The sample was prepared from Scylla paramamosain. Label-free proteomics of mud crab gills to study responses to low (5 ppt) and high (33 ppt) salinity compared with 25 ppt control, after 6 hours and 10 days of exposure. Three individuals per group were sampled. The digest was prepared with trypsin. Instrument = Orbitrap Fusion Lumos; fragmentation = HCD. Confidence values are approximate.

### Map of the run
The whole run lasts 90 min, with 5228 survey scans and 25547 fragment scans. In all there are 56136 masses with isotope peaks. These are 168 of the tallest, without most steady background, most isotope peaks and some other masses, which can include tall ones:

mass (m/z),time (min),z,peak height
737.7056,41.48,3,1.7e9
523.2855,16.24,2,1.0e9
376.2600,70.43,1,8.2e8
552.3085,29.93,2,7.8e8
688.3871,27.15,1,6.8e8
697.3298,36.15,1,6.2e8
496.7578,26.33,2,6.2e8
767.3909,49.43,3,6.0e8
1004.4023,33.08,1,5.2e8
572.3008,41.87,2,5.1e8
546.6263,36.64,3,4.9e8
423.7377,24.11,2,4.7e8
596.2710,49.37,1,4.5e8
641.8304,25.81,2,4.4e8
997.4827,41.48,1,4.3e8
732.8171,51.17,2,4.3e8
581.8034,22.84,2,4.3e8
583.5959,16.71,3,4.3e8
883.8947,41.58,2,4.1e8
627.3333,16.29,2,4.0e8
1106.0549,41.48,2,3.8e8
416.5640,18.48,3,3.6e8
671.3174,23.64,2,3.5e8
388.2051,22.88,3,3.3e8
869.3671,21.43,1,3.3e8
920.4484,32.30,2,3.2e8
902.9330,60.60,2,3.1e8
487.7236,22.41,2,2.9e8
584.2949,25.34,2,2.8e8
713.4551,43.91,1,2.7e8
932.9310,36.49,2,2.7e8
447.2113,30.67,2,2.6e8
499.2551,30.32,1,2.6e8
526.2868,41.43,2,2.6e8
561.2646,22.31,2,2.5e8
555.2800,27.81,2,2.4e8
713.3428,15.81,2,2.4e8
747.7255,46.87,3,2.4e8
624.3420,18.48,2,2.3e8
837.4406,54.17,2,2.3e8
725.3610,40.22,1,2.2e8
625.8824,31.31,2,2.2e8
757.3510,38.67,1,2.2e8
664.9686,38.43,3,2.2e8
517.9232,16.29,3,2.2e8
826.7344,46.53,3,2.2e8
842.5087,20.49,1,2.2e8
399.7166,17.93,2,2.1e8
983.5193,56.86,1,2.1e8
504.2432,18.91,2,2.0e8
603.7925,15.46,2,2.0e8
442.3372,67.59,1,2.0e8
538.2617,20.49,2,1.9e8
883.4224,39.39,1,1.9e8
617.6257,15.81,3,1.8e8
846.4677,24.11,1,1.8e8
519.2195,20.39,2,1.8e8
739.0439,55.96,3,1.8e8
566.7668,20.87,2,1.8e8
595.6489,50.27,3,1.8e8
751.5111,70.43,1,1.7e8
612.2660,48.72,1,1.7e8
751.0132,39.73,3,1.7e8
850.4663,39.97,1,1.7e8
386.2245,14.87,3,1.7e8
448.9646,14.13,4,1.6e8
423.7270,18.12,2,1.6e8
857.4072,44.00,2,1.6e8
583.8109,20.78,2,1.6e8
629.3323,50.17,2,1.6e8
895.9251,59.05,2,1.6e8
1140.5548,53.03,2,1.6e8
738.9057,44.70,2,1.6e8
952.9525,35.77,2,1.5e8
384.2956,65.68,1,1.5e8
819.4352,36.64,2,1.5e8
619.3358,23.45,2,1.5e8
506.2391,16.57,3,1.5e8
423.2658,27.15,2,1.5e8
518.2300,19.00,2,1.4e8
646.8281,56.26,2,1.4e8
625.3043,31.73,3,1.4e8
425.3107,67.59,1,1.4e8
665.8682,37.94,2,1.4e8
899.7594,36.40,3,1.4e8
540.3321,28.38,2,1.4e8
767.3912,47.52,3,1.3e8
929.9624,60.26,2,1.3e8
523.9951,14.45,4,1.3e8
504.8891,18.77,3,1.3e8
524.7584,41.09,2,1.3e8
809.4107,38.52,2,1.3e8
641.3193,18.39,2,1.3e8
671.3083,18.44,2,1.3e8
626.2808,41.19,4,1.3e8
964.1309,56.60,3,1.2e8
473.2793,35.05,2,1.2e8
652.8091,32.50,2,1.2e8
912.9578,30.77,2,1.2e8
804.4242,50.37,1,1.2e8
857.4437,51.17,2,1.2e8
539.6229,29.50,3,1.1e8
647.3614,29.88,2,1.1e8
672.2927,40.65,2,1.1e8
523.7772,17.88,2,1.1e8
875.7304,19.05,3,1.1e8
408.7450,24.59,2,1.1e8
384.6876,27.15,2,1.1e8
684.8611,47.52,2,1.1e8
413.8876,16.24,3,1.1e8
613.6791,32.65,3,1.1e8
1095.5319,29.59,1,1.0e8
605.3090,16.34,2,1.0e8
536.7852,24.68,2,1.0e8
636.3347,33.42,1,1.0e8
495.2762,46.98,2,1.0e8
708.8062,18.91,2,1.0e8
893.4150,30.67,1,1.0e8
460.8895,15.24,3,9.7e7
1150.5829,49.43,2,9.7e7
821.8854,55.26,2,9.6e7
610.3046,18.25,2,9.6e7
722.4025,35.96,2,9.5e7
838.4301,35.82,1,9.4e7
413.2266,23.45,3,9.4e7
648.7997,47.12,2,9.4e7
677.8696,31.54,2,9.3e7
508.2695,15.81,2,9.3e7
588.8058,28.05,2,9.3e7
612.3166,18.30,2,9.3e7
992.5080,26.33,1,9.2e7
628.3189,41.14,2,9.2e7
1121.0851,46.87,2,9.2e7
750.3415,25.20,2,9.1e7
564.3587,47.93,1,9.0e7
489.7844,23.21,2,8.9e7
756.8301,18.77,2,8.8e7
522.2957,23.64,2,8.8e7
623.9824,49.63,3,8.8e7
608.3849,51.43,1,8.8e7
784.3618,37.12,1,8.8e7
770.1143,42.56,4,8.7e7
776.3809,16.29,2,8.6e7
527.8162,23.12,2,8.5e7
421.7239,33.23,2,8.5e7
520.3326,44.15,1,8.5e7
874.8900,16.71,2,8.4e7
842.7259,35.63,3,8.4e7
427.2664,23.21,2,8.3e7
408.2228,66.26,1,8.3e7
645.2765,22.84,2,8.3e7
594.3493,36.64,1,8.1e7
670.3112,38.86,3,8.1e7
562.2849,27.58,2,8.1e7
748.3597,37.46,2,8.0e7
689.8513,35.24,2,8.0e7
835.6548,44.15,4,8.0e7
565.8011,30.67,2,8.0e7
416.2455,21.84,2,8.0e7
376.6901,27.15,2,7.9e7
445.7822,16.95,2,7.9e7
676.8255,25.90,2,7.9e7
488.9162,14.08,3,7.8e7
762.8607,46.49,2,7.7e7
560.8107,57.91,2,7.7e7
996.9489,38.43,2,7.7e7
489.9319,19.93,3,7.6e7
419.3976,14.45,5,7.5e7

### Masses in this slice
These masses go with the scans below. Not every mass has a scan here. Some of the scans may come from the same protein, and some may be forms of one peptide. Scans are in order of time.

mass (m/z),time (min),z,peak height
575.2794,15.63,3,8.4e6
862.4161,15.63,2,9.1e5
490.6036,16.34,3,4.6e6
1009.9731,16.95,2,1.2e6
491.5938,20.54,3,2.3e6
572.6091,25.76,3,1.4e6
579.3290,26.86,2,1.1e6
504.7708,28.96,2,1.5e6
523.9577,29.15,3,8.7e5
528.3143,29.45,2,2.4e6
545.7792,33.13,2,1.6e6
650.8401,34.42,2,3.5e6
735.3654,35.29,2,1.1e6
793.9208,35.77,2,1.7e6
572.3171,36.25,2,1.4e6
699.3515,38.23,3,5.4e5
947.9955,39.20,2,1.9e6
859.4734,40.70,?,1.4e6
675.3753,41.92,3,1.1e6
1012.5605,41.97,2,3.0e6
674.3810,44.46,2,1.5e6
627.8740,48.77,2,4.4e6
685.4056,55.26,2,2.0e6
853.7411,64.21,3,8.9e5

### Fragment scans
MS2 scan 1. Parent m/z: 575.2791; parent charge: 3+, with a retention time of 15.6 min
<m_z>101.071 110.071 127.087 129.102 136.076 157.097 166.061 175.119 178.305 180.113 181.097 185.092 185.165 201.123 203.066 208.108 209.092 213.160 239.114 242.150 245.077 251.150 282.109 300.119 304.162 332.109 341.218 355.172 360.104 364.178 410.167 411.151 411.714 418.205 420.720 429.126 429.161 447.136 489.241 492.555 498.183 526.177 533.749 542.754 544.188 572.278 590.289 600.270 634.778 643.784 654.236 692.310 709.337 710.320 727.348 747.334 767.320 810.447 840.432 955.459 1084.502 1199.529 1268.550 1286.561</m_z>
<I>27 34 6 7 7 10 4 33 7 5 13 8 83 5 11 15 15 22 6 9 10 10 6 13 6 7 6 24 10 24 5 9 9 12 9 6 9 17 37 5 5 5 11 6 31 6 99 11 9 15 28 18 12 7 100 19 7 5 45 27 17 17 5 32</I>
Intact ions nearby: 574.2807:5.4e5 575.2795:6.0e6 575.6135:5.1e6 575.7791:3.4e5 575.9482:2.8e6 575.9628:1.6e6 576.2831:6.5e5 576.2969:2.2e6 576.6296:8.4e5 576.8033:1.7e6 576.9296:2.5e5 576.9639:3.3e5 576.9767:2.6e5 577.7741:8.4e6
Top candidate: VIQPSDEDIHTANER (firm, 99%)
Interpreted peaks: 101.071 imm(Q), 110.071 imm(H), 157.097 PS-CO internal, 175.119 y1+, 185.092 PS internal, 185.165 a2+, 203.066 SD internal, 213.160 b2+, 239.114 HT internal, 242.150 IQ internal, 245.077 DE internal, 251.150 IH internal, 282.109 PSD-H2O internal, 300.119 PSD internal, 304.162 y2+, 332.109 SDE internal, 341.218 b3+, 355.172 y6-H2O++, 360.104 DED internal, 364.178 y6++, 411.714 y7-H2O++, 418.205 y3+, 420.720 y7++, 429.161 PSDE internal, 447.136 SDED internal, 489.241 y4+, 533.749 y9-H2O++, 542.754 y9++, 544.188 PSDED internal, 572.278 y5-H2O+, 590.289 y5+, 600.270 y10++, 634.778 y11-H2O++, 643.784 y11++, 692.310 y12++, 709.337 y6-H2O+, 710.320 y6-NH3+, 727.348 y6+, 747.334 y13-H2O++, 840.432 y7+, 955.459 y8+, 1084.502 y9+, 1199.529 y10+, 1268.550 y11-H2O+, 1286.561 y11+

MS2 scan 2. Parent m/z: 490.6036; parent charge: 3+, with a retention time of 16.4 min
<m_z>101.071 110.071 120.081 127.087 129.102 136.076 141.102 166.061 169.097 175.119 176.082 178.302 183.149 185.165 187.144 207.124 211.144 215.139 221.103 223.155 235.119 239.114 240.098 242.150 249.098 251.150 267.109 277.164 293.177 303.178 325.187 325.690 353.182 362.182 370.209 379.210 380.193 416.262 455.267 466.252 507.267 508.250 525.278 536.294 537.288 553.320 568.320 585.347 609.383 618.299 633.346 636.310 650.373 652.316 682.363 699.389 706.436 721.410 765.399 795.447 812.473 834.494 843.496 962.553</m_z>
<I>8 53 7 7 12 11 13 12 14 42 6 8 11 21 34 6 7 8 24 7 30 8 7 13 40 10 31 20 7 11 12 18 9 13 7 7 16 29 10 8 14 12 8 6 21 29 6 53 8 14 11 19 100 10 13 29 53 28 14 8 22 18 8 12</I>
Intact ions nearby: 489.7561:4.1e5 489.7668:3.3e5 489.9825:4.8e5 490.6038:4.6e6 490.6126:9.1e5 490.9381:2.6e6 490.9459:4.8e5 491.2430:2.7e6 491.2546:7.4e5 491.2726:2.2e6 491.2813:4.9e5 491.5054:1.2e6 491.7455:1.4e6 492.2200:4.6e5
Top candidate: EHLQQLAPHLQR (firm, 99%)
Interpreted peaks: 101.071 imm(Q), 110.071 imm(H), 141.102 AP-CO internal, 169.097 AP internal, 175.119 y1+, 207.124 PH-CO internal, 223.155 HL-CO internal, 235.119 PH internal, 239.114 a2+, 242.150 LQ internal, 249.098 b2-H2O+, 251.150 HL internal, 267.109 b2+, 277.164 y4++, 303.178 y2+, 325.690 y5++, 362.182 b3-H2O+, 370.209 LQQ internal, 379.210 HLQ internal, 380.193 b3+, 416.262 y3+, 507.267 HLQQ internal, 508.250 b4+, 536.294 y4-NH3+, 553.320 y4+, 618.299 b5-H2O+, 633.346 y5-NH3+, 636.310 b5+, 650.373 y5+, 721.410 y6+, 834.494 y7+, 962.553 y8+

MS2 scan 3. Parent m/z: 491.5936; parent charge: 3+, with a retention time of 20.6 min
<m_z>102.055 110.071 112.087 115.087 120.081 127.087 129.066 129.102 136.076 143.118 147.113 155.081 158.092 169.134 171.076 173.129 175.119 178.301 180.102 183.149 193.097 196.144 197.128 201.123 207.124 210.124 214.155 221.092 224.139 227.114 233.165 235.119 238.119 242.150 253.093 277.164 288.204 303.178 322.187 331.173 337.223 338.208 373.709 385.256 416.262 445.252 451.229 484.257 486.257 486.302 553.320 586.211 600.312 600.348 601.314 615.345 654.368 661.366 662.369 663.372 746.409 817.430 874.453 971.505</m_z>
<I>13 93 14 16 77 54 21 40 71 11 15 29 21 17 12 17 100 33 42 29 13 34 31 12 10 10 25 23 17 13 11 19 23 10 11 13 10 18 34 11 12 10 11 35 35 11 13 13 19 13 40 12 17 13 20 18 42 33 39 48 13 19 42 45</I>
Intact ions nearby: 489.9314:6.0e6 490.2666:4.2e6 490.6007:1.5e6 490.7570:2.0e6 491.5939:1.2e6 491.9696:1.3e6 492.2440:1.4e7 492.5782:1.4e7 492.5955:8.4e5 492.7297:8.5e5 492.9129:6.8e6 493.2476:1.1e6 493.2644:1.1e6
Top candidate: QILM[Oxidation]PGYTHLQR (firm, 99%)
Interpreted peaks: 110.071 imm(H), 112.087 imm(R-NH3), 136.076 imm(Y), 158.092 y1-NH3+, 175.119 y1+, 214.155 a2+, 224.139 b2-H2O+, 242.150 b2+, 277.164 y4++, 303.178 y2+, 337.223 b3-H2O+, 338.208 b3-NH3+, 416.262 y3+, 484.257 b4-H2O+, 486.257 y8++, 553.320 y4+, 654.368 y5+, 817.430 y6+, 874.453 y7+, 971.505 y8+

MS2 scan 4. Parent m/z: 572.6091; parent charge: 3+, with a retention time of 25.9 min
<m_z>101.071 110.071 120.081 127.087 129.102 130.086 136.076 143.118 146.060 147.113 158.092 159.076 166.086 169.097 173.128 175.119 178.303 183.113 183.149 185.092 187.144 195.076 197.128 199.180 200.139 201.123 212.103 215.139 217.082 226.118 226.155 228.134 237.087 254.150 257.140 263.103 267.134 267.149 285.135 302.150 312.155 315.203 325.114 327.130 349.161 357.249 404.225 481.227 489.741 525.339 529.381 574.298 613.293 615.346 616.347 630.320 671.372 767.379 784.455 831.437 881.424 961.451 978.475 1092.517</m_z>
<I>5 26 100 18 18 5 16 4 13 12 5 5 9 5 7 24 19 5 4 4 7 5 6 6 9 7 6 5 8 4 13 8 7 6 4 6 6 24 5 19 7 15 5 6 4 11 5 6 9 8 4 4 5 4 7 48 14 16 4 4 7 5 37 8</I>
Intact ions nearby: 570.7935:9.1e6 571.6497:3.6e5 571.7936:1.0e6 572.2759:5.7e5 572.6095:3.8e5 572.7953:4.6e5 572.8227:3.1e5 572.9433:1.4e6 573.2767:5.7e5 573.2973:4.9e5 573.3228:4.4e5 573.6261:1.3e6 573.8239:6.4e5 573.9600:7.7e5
Top candidate: FFDTLNPNHPEQTR (firm, 99%)
Interpreted peaks: 101.071 imm(Q), 110.071 imm(H), 120.081 imm(F), 158.092 y1-NH3+, 175.119 y1+, 187.144 TL-CO internal, 197.128 TL-H2O internal, 200.139 LN-CO internal, 212.103 NP internal, 215.139 TL internal, 217.082 DT internal, 228.134 LN internal, 263.103 FD internal, 267.134 y4++, 267.149 a2+, 349.161 PNH internal, 404.225 y3+, 481.227 y8-NH3++, 489.741 y8++, 613.293 y5-NH3+, 630.320 y5+, 767.379 y6+, 881.424 y7+, 961.451 y8-NH3+, 978.475 y8+, 1092.517 y9+

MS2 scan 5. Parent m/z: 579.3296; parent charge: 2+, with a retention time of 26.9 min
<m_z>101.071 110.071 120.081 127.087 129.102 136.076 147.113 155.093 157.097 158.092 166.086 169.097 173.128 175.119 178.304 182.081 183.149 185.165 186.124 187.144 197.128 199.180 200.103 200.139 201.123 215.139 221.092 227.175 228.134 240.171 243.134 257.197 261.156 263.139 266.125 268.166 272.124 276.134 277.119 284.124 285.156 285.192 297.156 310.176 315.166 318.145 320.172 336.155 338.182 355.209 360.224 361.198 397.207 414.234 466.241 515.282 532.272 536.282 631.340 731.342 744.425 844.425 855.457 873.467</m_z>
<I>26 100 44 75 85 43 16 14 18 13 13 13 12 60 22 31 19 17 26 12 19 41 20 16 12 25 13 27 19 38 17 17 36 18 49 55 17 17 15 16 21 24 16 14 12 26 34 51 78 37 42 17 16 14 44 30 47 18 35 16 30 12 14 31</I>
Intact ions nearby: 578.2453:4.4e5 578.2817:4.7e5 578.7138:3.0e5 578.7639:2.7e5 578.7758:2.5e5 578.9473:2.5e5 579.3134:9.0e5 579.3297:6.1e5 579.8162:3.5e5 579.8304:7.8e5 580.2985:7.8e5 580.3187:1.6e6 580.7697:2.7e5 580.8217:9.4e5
Top candidate: LK[Carbamyl]ELVGDVGGK (good, 85%)
Interpreted peaks: 129.102 y1-H2O+, 147.113 y1+, 186.124 y2-H2O+, 257.197 a2+, 261.156 y3+, 268.166 b2-NH3+, 272.124 VGD internal, 285.192 b2+, 360.224 y4+, 397.207 b3-NH3+, 414.234 b3+, 532.272 y6+, 631.340 y7+, 744.425 y8+, 855.457 y9-H2O+, 873.467 y9+

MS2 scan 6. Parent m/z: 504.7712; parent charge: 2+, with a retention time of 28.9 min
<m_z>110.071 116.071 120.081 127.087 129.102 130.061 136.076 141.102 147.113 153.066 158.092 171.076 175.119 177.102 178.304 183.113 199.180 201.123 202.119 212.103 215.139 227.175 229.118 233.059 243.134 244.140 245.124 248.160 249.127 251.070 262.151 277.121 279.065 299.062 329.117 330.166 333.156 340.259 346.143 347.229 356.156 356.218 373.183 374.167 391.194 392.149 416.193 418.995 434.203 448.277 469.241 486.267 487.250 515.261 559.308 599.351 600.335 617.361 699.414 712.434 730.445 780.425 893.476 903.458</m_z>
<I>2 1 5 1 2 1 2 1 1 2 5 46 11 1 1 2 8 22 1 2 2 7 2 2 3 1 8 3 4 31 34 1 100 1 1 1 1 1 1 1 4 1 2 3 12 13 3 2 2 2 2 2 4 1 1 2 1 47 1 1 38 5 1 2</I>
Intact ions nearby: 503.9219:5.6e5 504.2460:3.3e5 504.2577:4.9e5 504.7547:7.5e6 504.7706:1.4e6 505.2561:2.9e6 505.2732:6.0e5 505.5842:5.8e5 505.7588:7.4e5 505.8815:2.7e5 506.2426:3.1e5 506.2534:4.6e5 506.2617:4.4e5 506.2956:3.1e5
Top candidate: DLGFQTVTK (good, 85%)
Interpreted peaks: 120.081 imm(F), 129.102 y1-H2O+, 147.113 y1+, 201.123 a2+, 229.118 b2+, 248.160 y2+, 347.229 y3+, 448.277 y4+, 559.308 y5-NH3+, 780.425 y7+

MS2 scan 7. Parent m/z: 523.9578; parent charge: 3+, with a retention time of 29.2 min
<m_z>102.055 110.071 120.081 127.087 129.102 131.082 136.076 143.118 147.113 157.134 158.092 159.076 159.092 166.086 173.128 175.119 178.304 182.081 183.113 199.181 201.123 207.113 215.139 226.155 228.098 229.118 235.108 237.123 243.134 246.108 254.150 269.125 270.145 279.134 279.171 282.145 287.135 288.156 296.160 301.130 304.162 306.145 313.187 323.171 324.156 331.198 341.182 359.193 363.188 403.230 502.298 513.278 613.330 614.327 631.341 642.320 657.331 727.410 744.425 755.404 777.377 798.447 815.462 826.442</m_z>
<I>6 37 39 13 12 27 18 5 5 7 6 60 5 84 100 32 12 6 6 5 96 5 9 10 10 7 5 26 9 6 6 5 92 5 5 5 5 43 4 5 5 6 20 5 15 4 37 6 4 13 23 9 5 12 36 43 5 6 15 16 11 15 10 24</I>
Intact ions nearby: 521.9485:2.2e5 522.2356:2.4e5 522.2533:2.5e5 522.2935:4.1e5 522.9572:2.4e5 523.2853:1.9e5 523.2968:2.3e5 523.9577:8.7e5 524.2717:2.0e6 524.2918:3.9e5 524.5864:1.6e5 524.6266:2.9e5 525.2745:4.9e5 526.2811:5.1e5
Top candidate: IRNEEIAIEVVER (firm, 99%)
Interpreted peaks: 102.055 imm(E), 127.087 b2-NH3++, 158.092 y1-NH3+, 175.119 y1+, 287.135 y2-NH3+, 304.162 y2+, 403.230 y3+, 502.298 y4+, 513.278 b4+, 613.330 y5-H2O+, 614.327 a5+, 631.341 y5+, 642.320 b5+, 727.410 a6+, 744.425 y6+, 755.404 b6+, 798.447 a7+, 815.462 y7+, 826.442 b7+

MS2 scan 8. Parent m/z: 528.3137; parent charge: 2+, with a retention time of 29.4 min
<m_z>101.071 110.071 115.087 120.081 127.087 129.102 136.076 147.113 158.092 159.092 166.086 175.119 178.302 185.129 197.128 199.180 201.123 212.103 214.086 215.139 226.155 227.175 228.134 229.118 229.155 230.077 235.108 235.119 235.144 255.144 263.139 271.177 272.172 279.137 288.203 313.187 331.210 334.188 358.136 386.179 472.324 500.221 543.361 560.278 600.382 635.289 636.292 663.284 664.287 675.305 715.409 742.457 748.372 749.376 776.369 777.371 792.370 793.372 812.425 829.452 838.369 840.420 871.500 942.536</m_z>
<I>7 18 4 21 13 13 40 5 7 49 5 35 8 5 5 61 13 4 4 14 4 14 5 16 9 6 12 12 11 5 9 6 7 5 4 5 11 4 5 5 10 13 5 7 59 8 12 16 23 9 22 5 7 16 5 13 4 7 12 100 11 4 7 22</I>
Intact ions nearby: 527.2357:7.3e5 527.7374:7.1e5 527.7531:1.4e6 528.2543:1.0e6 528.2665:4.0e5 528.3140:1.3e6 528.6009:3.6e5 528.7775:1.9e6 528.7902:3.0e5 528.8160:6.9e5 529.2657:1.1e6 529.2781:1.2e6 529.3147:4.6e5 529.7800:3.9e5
Top candidate: IINDGAALLR (firm, 99%)
Interpreted peaks: 158.092 y1-NH3+, 175.119 y1+, 185.129 AL internal, 199.180 a2+, 227.175 b2+, 228.134 IN internal, 230.077 ND internal, 271.177 y2-NH3+, 288.203 y2+, 313.187 GAAL internal, 358.136 NDGA internal, 472.324 y4+, 543.361 y5+, 600.382 y6+, 715.409 y7+, 812.425 y8-NH3+, 829.452 y8+, 942.536 y9+

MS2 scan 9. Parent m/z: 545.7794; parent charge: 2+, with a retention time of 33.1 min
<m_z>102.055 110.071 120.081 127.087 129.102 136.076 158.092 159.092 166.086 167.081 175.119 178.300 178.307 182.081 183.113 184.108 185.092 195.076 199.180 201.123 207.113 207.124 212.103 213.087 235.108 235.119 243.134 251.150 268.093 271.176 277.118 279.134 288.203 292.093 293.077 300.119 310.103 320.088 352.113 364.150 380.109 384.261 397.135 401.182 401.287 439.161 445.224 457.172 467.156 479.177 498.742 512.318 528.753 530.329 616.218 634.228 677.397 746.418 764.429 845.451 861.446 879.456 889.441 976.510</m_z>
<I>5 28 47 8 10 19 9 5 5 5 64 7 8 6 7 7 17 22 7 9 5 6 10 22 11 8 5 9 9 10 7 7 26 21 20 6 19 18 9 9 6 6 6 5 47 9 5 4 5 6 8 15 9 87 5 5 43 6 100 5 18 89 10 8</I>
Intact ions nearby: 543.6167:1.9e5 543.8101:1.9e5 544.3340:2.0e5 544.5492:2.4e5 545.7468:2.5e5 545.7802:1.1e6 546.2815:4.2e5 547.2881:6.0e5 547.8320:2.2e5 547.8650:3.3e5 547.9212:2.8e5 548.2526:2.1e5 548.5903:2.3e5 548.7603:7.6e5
Top candidate: NPDSFELIR (firm, 99%)
Interpreted peaks: 102.055 imm(E), 120.081 imm(F), 158.092 y1-NH3+, 175.119 y1+, 184.108 a2+, 185.092 PD-CO internal, 195.076 b2-NH3+, 207.113 SF-CO internal, 212.103 b2+, 213.087 PD internal, 235.108 SF internal, 243.134 EL internal, 271.176 y2-NH3+, 277.118 FE internal, 288.203 y2+, 300.119 PDS internal, 310.103 b3-NH3+, 364.150 SFE internal, 384.261 y3-NH3+, 397.135 b4-NH3+, 401.287 y3+, 479.177 DSFE internal, 512.318 y4-H2O+, 530.329 y4+, 677.397 y5+, 746.418 y6-H2O+, 764.429 y6+, 861.446 y7-H2O+, 879.456 y7+, 976.510 y8+

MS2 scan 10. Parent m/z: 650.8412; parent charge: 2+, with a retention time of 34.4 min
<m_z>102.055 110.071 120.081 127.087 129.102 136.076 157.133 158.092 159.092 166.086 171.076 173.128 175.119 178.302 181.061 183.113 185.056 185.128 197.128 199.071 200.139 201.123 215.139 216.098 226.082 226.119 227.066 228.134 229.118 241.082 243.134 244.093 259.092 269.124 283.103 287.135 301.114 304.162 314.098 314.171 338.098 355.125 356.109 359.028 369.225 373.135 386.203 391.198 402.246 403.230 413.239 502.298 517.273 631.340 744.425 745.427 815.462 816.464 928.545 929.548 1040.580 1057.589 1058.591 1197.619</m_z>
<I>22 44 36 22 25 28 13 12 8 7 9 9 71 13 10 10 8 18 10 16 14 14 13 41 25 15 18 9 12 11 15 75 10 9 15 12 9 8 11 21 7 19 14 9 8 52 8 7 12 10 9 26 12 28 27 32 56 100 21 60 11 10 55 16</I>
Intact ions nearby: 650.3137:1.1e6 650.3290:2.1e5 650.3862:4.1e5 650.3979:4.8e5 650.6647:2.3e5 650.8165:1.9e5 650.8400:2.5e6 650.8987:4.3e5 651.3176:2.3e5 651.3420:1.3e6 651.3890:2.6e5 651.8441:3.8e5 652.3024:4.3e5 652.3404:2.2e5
Relative to scan 7, the neutral mass is about 269.18 Da lighter. Recurring here: that scan's y1+, y2+, y3+, y4+, y5+, y6+ and y7+. Shifted by that mass: that scan's b4+ to 244.093 (b2+ here), b5+ to 373.135 (b3+ here).
Top candidate: NEEIAIEVVER (firm, 99%)
Interpreted peaks: 102.055 imm(E), 157.133 IA-CO internal, 158.092 y1-NH3+, 175.119 y1+, 185.128 IA internal, 201.123 EV-CO internal, 215.139 EI-CO internal, 216.098 a2+, 226.082 b2-H2O+, 227.066 b2-NH3+, 229.118 EV internal, 241.082 EE-H2O internal, 243.134 EI internal, 244.093 b2+, 259.092 EE internal, 287.135 y2-NH3+, 304.162 y2+, 314.171 EIA internal, 355.125 b3-H2O+, 356.109 b3-NH3+, 373.135 b3+, 386.203 y3-NH3+, 403.230 y3+, 413.239 AIEV internal, 502.298 y4+, 631.340 y5+, 744.425 y6+, 815.462 y7+, 928.545 y8+, 1057.589 y9+

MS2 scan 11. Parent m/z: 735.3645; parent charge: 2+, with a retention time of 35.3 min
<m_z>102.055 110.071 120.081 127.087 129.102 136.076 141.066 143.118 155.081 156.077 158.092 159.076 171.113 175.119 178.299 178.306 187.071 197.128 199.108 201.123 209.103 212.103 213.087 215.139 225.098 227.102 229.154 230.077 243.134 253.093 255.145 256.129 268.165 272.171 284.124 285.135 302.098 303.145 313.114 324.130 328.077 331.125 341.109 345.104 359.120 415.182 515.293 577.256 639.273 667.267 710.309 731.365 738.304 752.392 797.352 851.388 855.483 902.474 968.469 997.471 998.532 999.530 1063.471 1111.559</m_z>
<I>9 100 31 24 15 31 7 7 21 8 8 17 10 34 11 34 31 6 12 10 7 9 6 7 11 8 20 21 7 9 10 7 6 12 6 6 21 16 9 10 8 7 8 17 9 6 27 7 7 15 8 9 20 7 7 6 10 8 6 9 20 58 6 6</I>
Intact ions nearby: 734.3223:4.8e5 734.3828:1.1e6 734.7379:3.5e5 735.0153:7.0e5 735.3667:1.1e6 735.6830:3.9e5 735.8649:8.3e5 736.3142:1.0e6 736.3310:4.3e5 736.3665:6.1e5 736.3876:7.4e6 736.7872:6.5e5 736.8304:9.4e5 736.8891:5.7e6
Top candidate: GDGEIPGLTDGSVPR (firm, 99%)
Interpreted peaks: 102.055 imm(E), 158.092 y1-NH3+, 175.119 y1+, 230.077 b3+, 255.145 y2-NH3+, 272.171 y2+, 331.125 a4+, 341.109 b4-H2O+, 359.120 b4+, 515.293 y5+, 731.365 y7+, 998.532 y10+

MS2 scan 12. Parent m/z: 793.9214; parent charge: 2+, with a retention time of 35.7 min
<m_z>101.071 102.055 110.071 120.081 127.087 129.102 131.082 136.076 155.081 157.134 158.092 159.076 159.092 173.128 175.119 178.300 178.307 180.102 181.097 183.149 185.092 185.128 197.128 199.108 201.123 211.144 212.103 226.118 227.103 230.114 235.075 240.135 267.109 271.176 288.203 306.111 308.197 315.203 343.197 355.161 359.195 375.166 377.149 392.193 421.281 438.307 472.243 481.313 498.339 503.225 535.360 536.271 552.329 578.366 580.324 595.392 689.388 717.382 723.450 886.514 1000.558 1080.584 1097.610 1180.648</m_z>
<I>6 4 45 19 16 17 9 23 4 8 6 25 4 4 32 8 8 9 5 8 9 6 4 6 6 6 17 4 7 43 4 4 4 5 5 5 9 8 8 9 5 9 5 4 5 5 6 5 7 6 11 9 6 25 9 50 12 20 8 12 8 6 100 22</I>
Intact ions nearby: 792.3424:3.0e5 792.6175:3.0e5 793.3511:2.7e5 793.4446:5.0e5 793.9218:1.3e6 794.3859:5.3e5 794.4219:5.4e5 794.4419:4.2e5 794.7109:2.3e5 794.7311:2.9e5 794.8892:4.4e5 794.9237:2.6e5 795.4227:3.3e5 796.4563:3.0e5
Top candidate: SAAIM[Oxidation]PNYQPPIIR (firm, 99%)
Interpreted peaks: 101.071 imm(Q), 131.082 a2+, 136.076 imm(Y), 157.134 AI-CO internal, 158.092 y1-NH3+, 159.076 b2+, 175.119 y1+, 183.149 PI-CO internal, 185.128 AI internal, 211.144 PI internal, 212.103 b3-H2O+, 226.118 QP internal, 230.114 b3+, 271.176 y2-NH3+, 288.203 y2+, 308.197 PPI internal, 315.203 a4+, 343.197 b4+, 375.166 PNY internal, 421.281 PPII internal, 481.313 y4-NH3+, 498.339 y4+, 503.225 PNYQ internal, 578.366 y5-NH3+, 595.392 y5+, 723.450 y6+, 886.514 y7+, 1000.558 y8+, 1080.584 y9-NH3+, 1097.610 y9+, 1180.648 y10-CH4SO+

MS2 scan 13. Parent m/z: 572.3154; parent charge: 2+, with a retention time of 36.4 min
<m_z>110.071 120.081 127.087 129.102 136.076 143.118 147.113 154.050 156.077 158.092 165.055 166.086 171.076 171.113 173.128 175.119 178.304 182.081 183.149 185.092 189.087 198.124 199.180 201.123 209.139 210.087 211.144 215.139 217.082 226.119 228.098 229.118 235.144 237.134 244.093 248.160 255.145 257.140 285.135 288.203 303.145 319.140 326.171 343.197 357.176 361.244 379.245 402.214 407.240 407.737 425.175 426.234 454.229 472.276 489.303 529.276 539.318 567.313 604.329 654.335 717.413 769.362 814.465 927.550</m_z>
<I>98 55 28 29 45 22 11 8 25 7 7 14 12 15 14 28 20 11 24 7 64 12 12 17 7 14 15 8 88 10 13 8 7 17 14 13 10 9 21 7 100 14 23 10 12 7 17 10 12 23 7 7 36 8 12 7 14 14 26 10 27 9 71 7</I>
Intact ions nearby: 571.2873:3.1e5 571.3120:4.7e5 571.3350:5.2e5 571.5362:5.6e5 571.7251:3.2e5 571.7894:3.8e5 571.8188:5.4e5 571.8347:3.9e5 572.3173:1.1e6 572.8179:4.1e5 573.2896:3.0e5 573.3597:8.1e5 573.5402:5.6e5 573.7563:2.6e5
Top candidate: SELPLDQLTK (firm, 99%)
Interpreted peaks: 129.102 y1-H2O+, 147.113 y1+, 189.087 a2+, 217.082 b2+, 248.160 y2+, 326.171 PLD internal, 343.197 QLT internal, 357.176 LDQ internal, 361.244 y3+, 407.737 y7++, 454.229 PLDQ internal, 472.276 y4-NH3+, 489.303 y4+, 567.313 PLDQL internal, 604.329 y5+, 717.413 y6+, 814.465 y7+, 927.550 y8+

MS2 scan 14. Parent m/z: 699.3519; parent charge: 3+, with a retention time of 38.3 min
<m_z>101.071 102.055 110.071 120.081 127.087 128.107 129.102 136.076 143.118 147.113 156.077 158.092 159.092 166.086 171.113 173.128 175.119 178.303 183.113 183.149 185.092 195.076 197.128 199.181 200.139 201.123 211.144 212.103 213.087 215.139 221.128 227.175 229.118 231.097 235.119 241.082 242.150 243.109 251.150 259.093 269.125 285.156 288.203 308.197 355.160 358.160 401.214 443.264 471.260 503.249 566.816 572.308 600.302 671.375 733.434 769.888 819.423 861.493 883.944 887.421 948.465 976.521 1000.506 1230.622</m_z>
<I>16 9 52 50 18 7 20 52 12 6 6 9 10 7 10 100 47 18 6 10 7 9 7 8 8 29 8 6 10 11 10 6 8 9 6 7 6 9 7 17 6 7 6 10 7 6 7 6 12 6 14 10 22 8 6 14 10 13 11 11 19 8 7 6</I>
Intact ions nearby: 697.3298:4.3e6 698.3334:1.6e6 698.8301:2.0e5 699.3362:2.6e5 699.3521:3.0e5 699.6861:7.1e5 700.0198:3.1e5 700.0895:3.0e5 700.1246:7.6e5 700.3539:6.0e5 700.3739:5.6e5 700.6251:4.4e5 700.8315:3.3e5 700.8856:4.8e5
Top candidate: TVEEVYQDRDQFAQLVR (firm, 99%)
Interpreted peaks: 101.071 imm(Q), 102.055 imm(E), 120.081 imm(F), 136.076 imm(Y), 158.092 y1-NH3+, 173.128 a2+, 175.119 y1+, 183.113 b2-H2O+, 201.123 b2+, 229.118 VE internal, 231.097 EE-CO internal, 241.082 EE-H2O internal, 242.150 QL internal, 259.093 EE internal, 358.160 VEE internal, 566.816 y9++, 733.434 y6+, 769.888 y12++, 819.423 y13++, 861.493 y7+, 883.944 y14++, 948.465 y15++, 976.521 y8+, 1230.622 y10-NH3+

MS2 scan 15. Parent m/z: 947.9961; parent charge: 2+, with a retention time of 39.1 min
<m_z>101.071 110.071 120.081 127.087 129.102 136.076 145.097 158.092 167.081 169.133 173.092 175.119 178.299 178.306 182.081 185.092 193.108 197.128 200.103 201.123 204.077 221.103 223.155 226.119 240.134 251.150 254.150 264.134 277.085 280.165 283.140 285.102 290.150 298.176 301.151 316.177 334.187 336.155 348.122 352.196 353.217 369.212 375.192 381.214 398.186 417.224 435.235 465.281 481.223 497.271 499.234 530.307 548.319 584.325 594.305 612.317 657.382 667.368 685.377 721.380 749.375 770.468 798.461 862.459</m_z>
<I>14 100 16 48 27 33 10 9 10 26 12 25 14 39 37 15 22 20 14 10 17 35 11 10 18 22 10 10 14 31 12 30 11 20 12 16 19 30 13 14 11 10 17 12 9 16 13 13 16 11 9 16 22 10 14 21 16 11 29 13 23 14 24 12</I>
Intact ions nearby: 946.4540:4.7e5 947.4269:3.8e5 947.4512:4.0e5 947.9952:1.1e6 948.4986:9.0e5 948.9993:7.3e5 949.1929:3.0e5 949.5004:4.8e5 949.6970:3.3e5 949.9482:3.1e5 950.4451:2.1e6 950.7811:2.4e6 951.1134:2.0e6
Top candidate: QPYGRTM[Oxidation]PLVSTIM[Oxidation]LR (tentative, 40%)
Interpreted peaks: 101.071 a1+, 136.076 imm(Y), 158.092 y1-NH3+, 175.119 y1+, 226.119 b2+, 417.224 y3-H2O+, 435.235 y3+, 548.319 y4+

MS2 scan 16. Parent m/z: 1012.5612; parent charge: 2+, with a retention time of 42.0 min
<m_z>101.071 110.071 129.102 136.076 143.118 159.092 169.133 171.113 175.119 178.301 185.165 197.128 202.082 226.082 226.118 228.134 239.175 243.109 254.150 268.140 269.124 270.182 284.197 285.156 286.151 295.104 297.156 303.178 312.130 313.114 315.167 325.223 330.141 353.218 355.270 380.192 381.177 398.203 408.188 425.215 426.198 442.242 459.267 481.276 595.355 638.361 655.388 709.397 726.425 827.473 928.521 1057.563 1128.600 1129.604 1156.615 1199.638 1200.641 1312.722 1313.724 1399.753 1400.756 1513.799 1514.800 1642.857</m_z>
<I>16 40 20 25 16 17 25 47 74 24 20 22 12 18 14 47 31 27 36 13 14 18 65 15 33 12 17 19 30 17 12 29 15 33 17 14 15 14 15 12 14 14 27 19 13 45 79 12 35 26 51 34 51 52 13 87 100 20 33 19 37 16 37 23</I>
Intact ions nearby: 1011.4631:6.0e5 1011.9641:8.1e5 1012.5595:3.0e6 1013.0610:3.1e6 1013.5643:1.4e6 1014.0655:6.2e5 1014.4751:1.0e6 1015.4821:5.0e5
Top candidate: IGLVQNSIAAETTAPVGVQR (firm, 99%)
Interpreted peaks: 101.071 imm(Q), 143.118 a2+, 169.133 PV-CO internal, 171.113 b2+, 175.119 y1+, 197.128 PV internal, 202.082 NS internal, 228.134 VQ internal, 243.109 QN internal, 254.150 PVG internal, 270.182 GLV internal, 284.197 b3+, 285.156 GVQ internal, 286.151 y2-NH3+, 297.156 NSI-H2O internal, 303.178 y2+, 312.130 QNS-H2O internal, 315.167 NSI internal, 330.141 QNS internal, 353.218 PVGV internal, 442.242 y4-NH3+, 459.267 y4+, 481.276 PVGVQ internal, 638.361 y6-NH3+, 655.388 y6+, 709.397 y7-NH3+, 726.425 y7+, 827.473 y8+, 928.521 y9+, 1057.563 y10+, 1128.600 y11+, 1129.604 y11+ 13C, 1199.638 y12+, 1200.641 y12+ 13C, 1312.722 y13+, 1399.753 y14+, 1513.799 y15+

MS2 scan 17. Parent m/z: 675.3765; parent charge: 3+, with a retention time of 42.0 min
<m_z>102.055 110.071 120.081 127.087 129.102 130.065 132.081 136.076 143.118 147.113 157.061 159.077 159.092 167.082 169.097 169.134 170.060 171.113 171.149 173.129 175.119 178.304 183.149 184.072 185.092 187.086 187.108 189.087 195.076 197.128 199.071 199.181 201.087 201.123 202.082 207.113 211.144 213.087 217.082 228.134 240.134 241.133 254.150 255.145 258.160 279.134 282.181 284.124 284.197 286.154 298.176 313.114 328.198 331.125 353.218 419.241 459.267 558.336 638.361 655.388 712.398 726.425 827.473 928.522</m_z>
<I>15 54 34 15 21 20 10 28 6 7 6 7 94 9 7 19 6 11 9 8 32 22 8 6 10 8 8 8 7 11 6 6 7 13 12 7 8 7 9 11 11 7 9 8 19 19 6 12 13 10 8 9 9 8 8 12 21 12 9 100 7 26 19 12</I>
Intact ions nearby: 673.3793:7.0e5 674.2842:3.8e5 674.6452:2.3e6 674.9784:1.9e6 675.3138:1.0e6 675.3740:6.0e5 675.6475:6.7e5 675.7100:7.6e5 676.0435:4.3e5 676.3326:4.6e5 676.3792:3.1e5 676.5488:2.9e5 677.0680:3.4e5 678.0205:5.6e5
Same neutral mass as scan 16, at another charge and at about the same time. Shared peaks include that scan's b2+, b3+, y1+, y4+, y6+, y7+, y8+ and y9+.
Top candidate: IGLVQNSIAAETTAPVGVQR (firm, 99%)
Interpreted peaks: 102.055 imm(E), 143.118 a2+, 171.113 b2+, 175.119 y1+, 254.150 PVG internal, 284.197 b3+, 286.154 y2-NH3+, 328.198 y6++, 353.218 PVGV internal, 459.267 y4+, 558.336 y5+, 638.361 y6-NH3+, 655.388 y6+, 712.398 b7+, 726.425 y7+, 827.473 y8+, 928.522 y9+

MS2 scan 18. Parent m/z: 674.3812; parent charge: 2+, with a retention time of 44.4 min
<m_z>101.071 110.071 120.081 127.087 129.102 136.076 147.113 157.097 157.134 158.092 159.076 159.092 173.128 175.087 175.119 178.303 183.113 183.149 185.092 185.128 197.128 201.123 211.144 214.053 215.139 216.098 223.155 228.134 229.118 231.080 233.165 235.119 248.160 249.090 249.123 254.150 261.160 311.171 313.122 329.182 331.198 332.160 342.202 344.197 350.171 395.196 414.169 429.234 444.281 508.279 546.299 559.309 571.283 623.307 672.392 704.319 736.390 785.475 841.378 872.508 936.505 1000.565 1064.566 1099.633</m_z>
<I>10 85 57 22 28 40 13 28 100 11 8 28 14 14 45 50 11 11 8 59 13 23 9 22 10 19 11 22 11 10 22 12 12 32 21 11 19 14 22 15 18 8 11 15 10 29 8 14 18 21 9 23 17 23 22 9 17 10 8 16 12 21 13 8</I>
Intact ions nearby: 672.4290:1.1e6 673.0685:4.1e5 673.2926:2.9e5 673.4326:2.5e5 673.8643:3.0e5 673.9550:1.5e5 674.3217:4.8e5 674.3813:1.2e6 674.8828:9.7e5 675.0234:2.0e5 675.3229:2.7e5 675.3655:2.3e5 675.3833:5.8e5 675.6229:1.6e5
Top candidate: AIVGASLIDIM[Oxidation]TK (firm, 99%)
Interpreted peaks: 129.102 y1-H2O+, 147.113 y1+, 157.134 a2+, 185.128 b2+, 216.098 GAS internal, 228.134 VGA internal, 248.160 y2+, 329.182 GASL internal, 331.198 y3-CH4SO+, 342.202 LID internal, 395.196 y3+, 429.234 SLID internal, 444.281 y4-CH4SO+, 508.279 y4+, 559.309 y5-CH4SO+, 623.307 y5+, 672.392 y6-CH4SO+, 736.390 y6+, 785.475 y7-CH4SO+, 872.508 y8-CH4SO+, 936.505 y8+, 1000.565 y10-CH4SO+, 1064.566 y10+, 1099.633 y11-CH4SO+

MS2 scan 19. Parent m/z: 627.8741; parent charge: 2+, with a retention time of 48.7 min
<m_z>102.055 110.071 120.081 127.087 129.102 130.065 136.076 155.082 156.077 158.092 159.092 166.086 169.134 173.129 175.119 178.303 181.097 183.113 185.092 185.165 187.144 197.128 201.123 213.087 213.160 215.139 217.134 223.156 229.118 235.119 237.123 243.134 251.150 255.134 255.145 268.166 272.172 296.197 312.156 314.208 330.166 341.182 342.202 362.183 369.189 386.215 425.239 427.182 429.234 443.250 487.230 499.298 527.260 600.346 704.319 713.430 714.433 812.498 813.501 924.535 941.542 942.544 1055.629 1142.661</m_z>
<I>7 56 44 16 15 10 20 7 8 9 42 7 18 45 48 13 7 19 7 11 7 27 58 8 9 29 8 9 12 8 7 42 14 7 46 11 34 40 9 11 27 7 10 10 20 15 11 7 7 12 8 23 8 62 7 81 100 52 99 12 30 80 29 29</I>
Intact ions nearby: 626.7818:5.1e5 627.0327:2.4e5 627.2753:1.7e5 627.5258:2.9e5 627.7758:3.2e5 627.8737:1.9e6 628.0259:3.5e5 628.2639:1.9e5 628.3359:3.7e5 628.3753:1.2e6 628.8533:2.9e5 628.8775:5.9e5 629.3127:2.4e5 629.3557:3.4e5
Top candidate: LSLEVITLNPR (firm, 99%)
Interpreted peaks: 102.055 imm(E), 158.092 y1-NH3+, 173.129 a2+, 175.119 y1+, 183.113 b2-H2O+, 201.123 b2+, 255.145 y2-NH3+, 272.172 y2+, 296.197 b3-H2O+, 312.156 SLE-H2O internal, 314.208 b3+, 330.166 SLE internal, 342.202 LEV internal, 369.189 y3-NH3+, 386.215 y3+, 425.239 b4-H2O+, 429.234 SLEV internal, 443.250 b4+, 499.298 y4+, 600.346 y5+, 713.430 y6+, 812.498 y7+, 941.542 y8+

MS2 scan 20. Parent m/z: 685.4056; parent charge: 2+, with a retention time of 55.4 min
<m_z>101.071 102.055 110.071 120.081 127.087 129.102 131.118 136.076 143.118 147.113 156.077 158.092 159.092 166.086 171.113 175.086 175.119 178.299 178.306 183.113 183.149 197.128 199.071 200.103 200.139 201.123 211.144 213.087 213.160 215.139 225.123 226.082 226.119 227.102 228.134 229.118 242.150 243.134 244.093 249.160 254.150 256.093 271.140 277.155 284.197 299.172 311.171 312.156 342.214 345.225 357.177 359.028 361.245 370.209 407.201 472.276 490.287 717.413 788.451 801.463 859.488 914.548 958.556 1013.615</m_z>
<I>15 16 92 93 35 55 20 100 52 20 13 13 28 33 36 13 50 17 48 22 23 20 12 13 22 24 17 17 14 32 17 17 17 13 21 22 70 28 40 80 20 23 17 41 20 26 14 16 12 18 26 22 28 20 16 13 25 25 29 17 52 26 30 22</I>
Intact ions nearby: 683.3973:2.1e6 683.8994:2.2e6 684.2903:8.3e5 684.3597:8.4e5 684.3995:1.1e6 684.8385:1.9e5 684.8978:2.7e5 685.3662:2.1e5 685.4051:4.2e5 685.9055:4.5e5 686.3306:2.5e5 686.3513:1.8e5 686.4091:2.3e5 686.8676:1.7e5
Top candidate: GILQVAAGAVETLK (firm, 99%)
Interpreted peaks: 101.071 imm(Q), 102.055 imm(E), 129.102 y1-H2O+, 143.118 a2+, 147.113 y1+, 171.113 b2+, 284.197 b3+, 361.245 y3+, 472.276 y4-H2O+, 490.287 y4+, 717.413 y7+, 788.451 y8+, 859.488 y9+, 958.556 y10+

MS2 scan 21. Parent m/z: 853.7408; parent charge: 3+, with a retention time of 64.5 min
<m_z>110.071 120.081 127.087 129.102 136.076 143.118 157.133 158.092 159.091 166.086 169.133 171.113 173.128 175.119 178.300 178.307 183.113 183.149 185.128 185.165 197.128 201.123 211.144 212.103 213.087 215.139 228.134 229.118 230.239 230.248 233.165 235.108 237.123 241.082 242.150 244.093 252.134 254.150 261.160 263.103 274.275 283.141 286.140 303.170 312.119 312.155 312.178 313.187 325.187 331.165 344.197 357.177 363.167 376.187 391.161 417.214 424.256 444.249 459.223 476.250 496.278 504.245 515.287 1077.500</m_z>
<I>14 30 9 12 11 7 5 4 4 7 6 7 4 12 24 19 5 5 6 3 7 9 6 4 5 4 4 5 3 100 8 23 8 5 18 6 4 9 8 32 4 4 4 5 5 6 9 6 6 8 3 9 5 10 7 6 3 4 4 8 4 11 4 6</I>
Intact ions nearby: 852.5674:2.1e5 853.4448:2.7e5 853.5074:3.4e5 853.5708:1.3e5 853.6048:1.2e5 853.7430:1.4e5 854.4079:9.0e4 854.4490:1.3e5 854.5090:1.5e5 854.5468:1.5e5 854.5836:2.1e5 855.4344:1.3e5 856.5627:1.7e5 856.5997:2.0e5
Top candidate: no peptide assigned

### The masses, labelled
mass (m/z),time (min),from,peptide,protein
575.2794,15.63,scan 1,VIQPSDEDIHTANER,Argininosuccinate lyase (A0AAW0T088)
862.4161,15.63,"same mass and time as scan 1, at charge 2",VIQPSDEDIHTANER,Argininosuccinate lyase (A0AAW0T088)
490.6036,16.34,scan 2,EHLQQLAPHLQR,Argininosuccinate lyase (A0AAW0T088)
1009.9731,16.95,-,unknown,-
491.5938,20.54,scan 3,QILM[Oxidation]PGYTHLQR,Argininosuccinate lyase (A0AAW0T088)
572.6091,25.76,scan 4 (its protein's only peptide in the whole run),FFDTLNPNHPEQTR,Uncharacterized protein (A0AAW0TAF8) (rests on one peptide)
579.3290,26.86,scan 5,LK[Carbamyl]ELVGDVGGK,Argininosuccinate lyase (A0AAW0T088)
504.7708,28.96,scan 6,DLGFQTVTK,Argininosuccinate lyase (A0AAW0T088)
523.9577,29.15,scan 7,IRNEEIAIEVVER,Band 7 domain-containing protein (A0AAW0T799)
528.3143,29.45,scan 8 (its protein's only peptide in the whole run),IINDGAALLR,Serine/threonine-protein phosphatase (A0AAW0SPZ1) (rests on one peptide)
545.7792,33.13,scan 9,NPDSFELIR,Argininosuccinate lyase (A0AAW0T088)
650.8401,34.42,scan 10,NEEIAIEVVER,Band 7 domain-containing protein (A0AAW0T799)
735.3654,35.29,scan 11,GDGEIPGLTDGSVPR,40S ribosomal protein S6 (A0AAW0TB52)
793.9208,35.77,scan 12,SAAIM[Oxidation]PNYQPPIIR,Beta-ureidopropionase (A0AAW0U8Z0)
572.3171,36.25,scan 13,SELPLDQLTK,Argininosuccinate lyase (A0AAW0T088)
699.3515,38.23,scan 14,TVEEVYQDRDQFAQLVR,Band 7 domain-containing protein (A0AAW0T799)
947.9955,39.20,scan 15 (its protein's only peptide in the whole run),QPYGRTM[Oxidation]PLVSTIM[Oxidation]LR (only a guess),"Calcium-transporting ATPase (A0AAW0U105), if the peptide is right (rests on one peptide)"
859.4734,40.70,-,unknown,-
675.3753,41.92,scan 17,IGLVQNSIAAETTAPVGVQR,Beta-ureidopropionase (A0AAW0U8Z0)
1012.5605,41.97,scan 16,IGLVQNSIAAETTAPVGVQR,Beta-ureidopropionase (A0AAW0U8Z0)
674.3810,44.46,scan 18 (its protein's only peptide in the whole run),AIVGASLIDIM[Oxidation]TK,Large ribosomal subunit protein eL24 (A0AAW0TWB4) (rests on one peptide)
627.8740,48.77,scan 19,LSLEVITLNPR,Band 7 domain-containing protein (A0AAW0T799)
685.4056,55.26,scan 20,GILQVAAGAVETLK,Argininosuccinate lyase (A0AAW0T088)
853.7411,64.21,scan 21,unknown,-

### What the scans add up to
- Scans 1, 2, 3, 5, 6, 9, 13 and 20: 8 peptides of Argininosuccinate lyase (O3P69_008110, A0AAW0T088). These scans cover residues 86-100, 102-112, 133-144, 158-169, 225-233, 295-303, 347-360 and 412-421 of its 478 residues.
- Scans 7, 10, 14 and 19: 4 peptides of Band 7 domain-containing protein (O3P69_015469, A0AAW0T799). These scans cover residues 61-71, 135-151 and 268-280 of its 559 residues.
- Scans 12, 16 and 17: 2 peptides of Beta-ureidopropionase (O3P69_006202, A0AAW0U8Z0). These scans cover residues 73-92 and 369-382 of its 385 residues.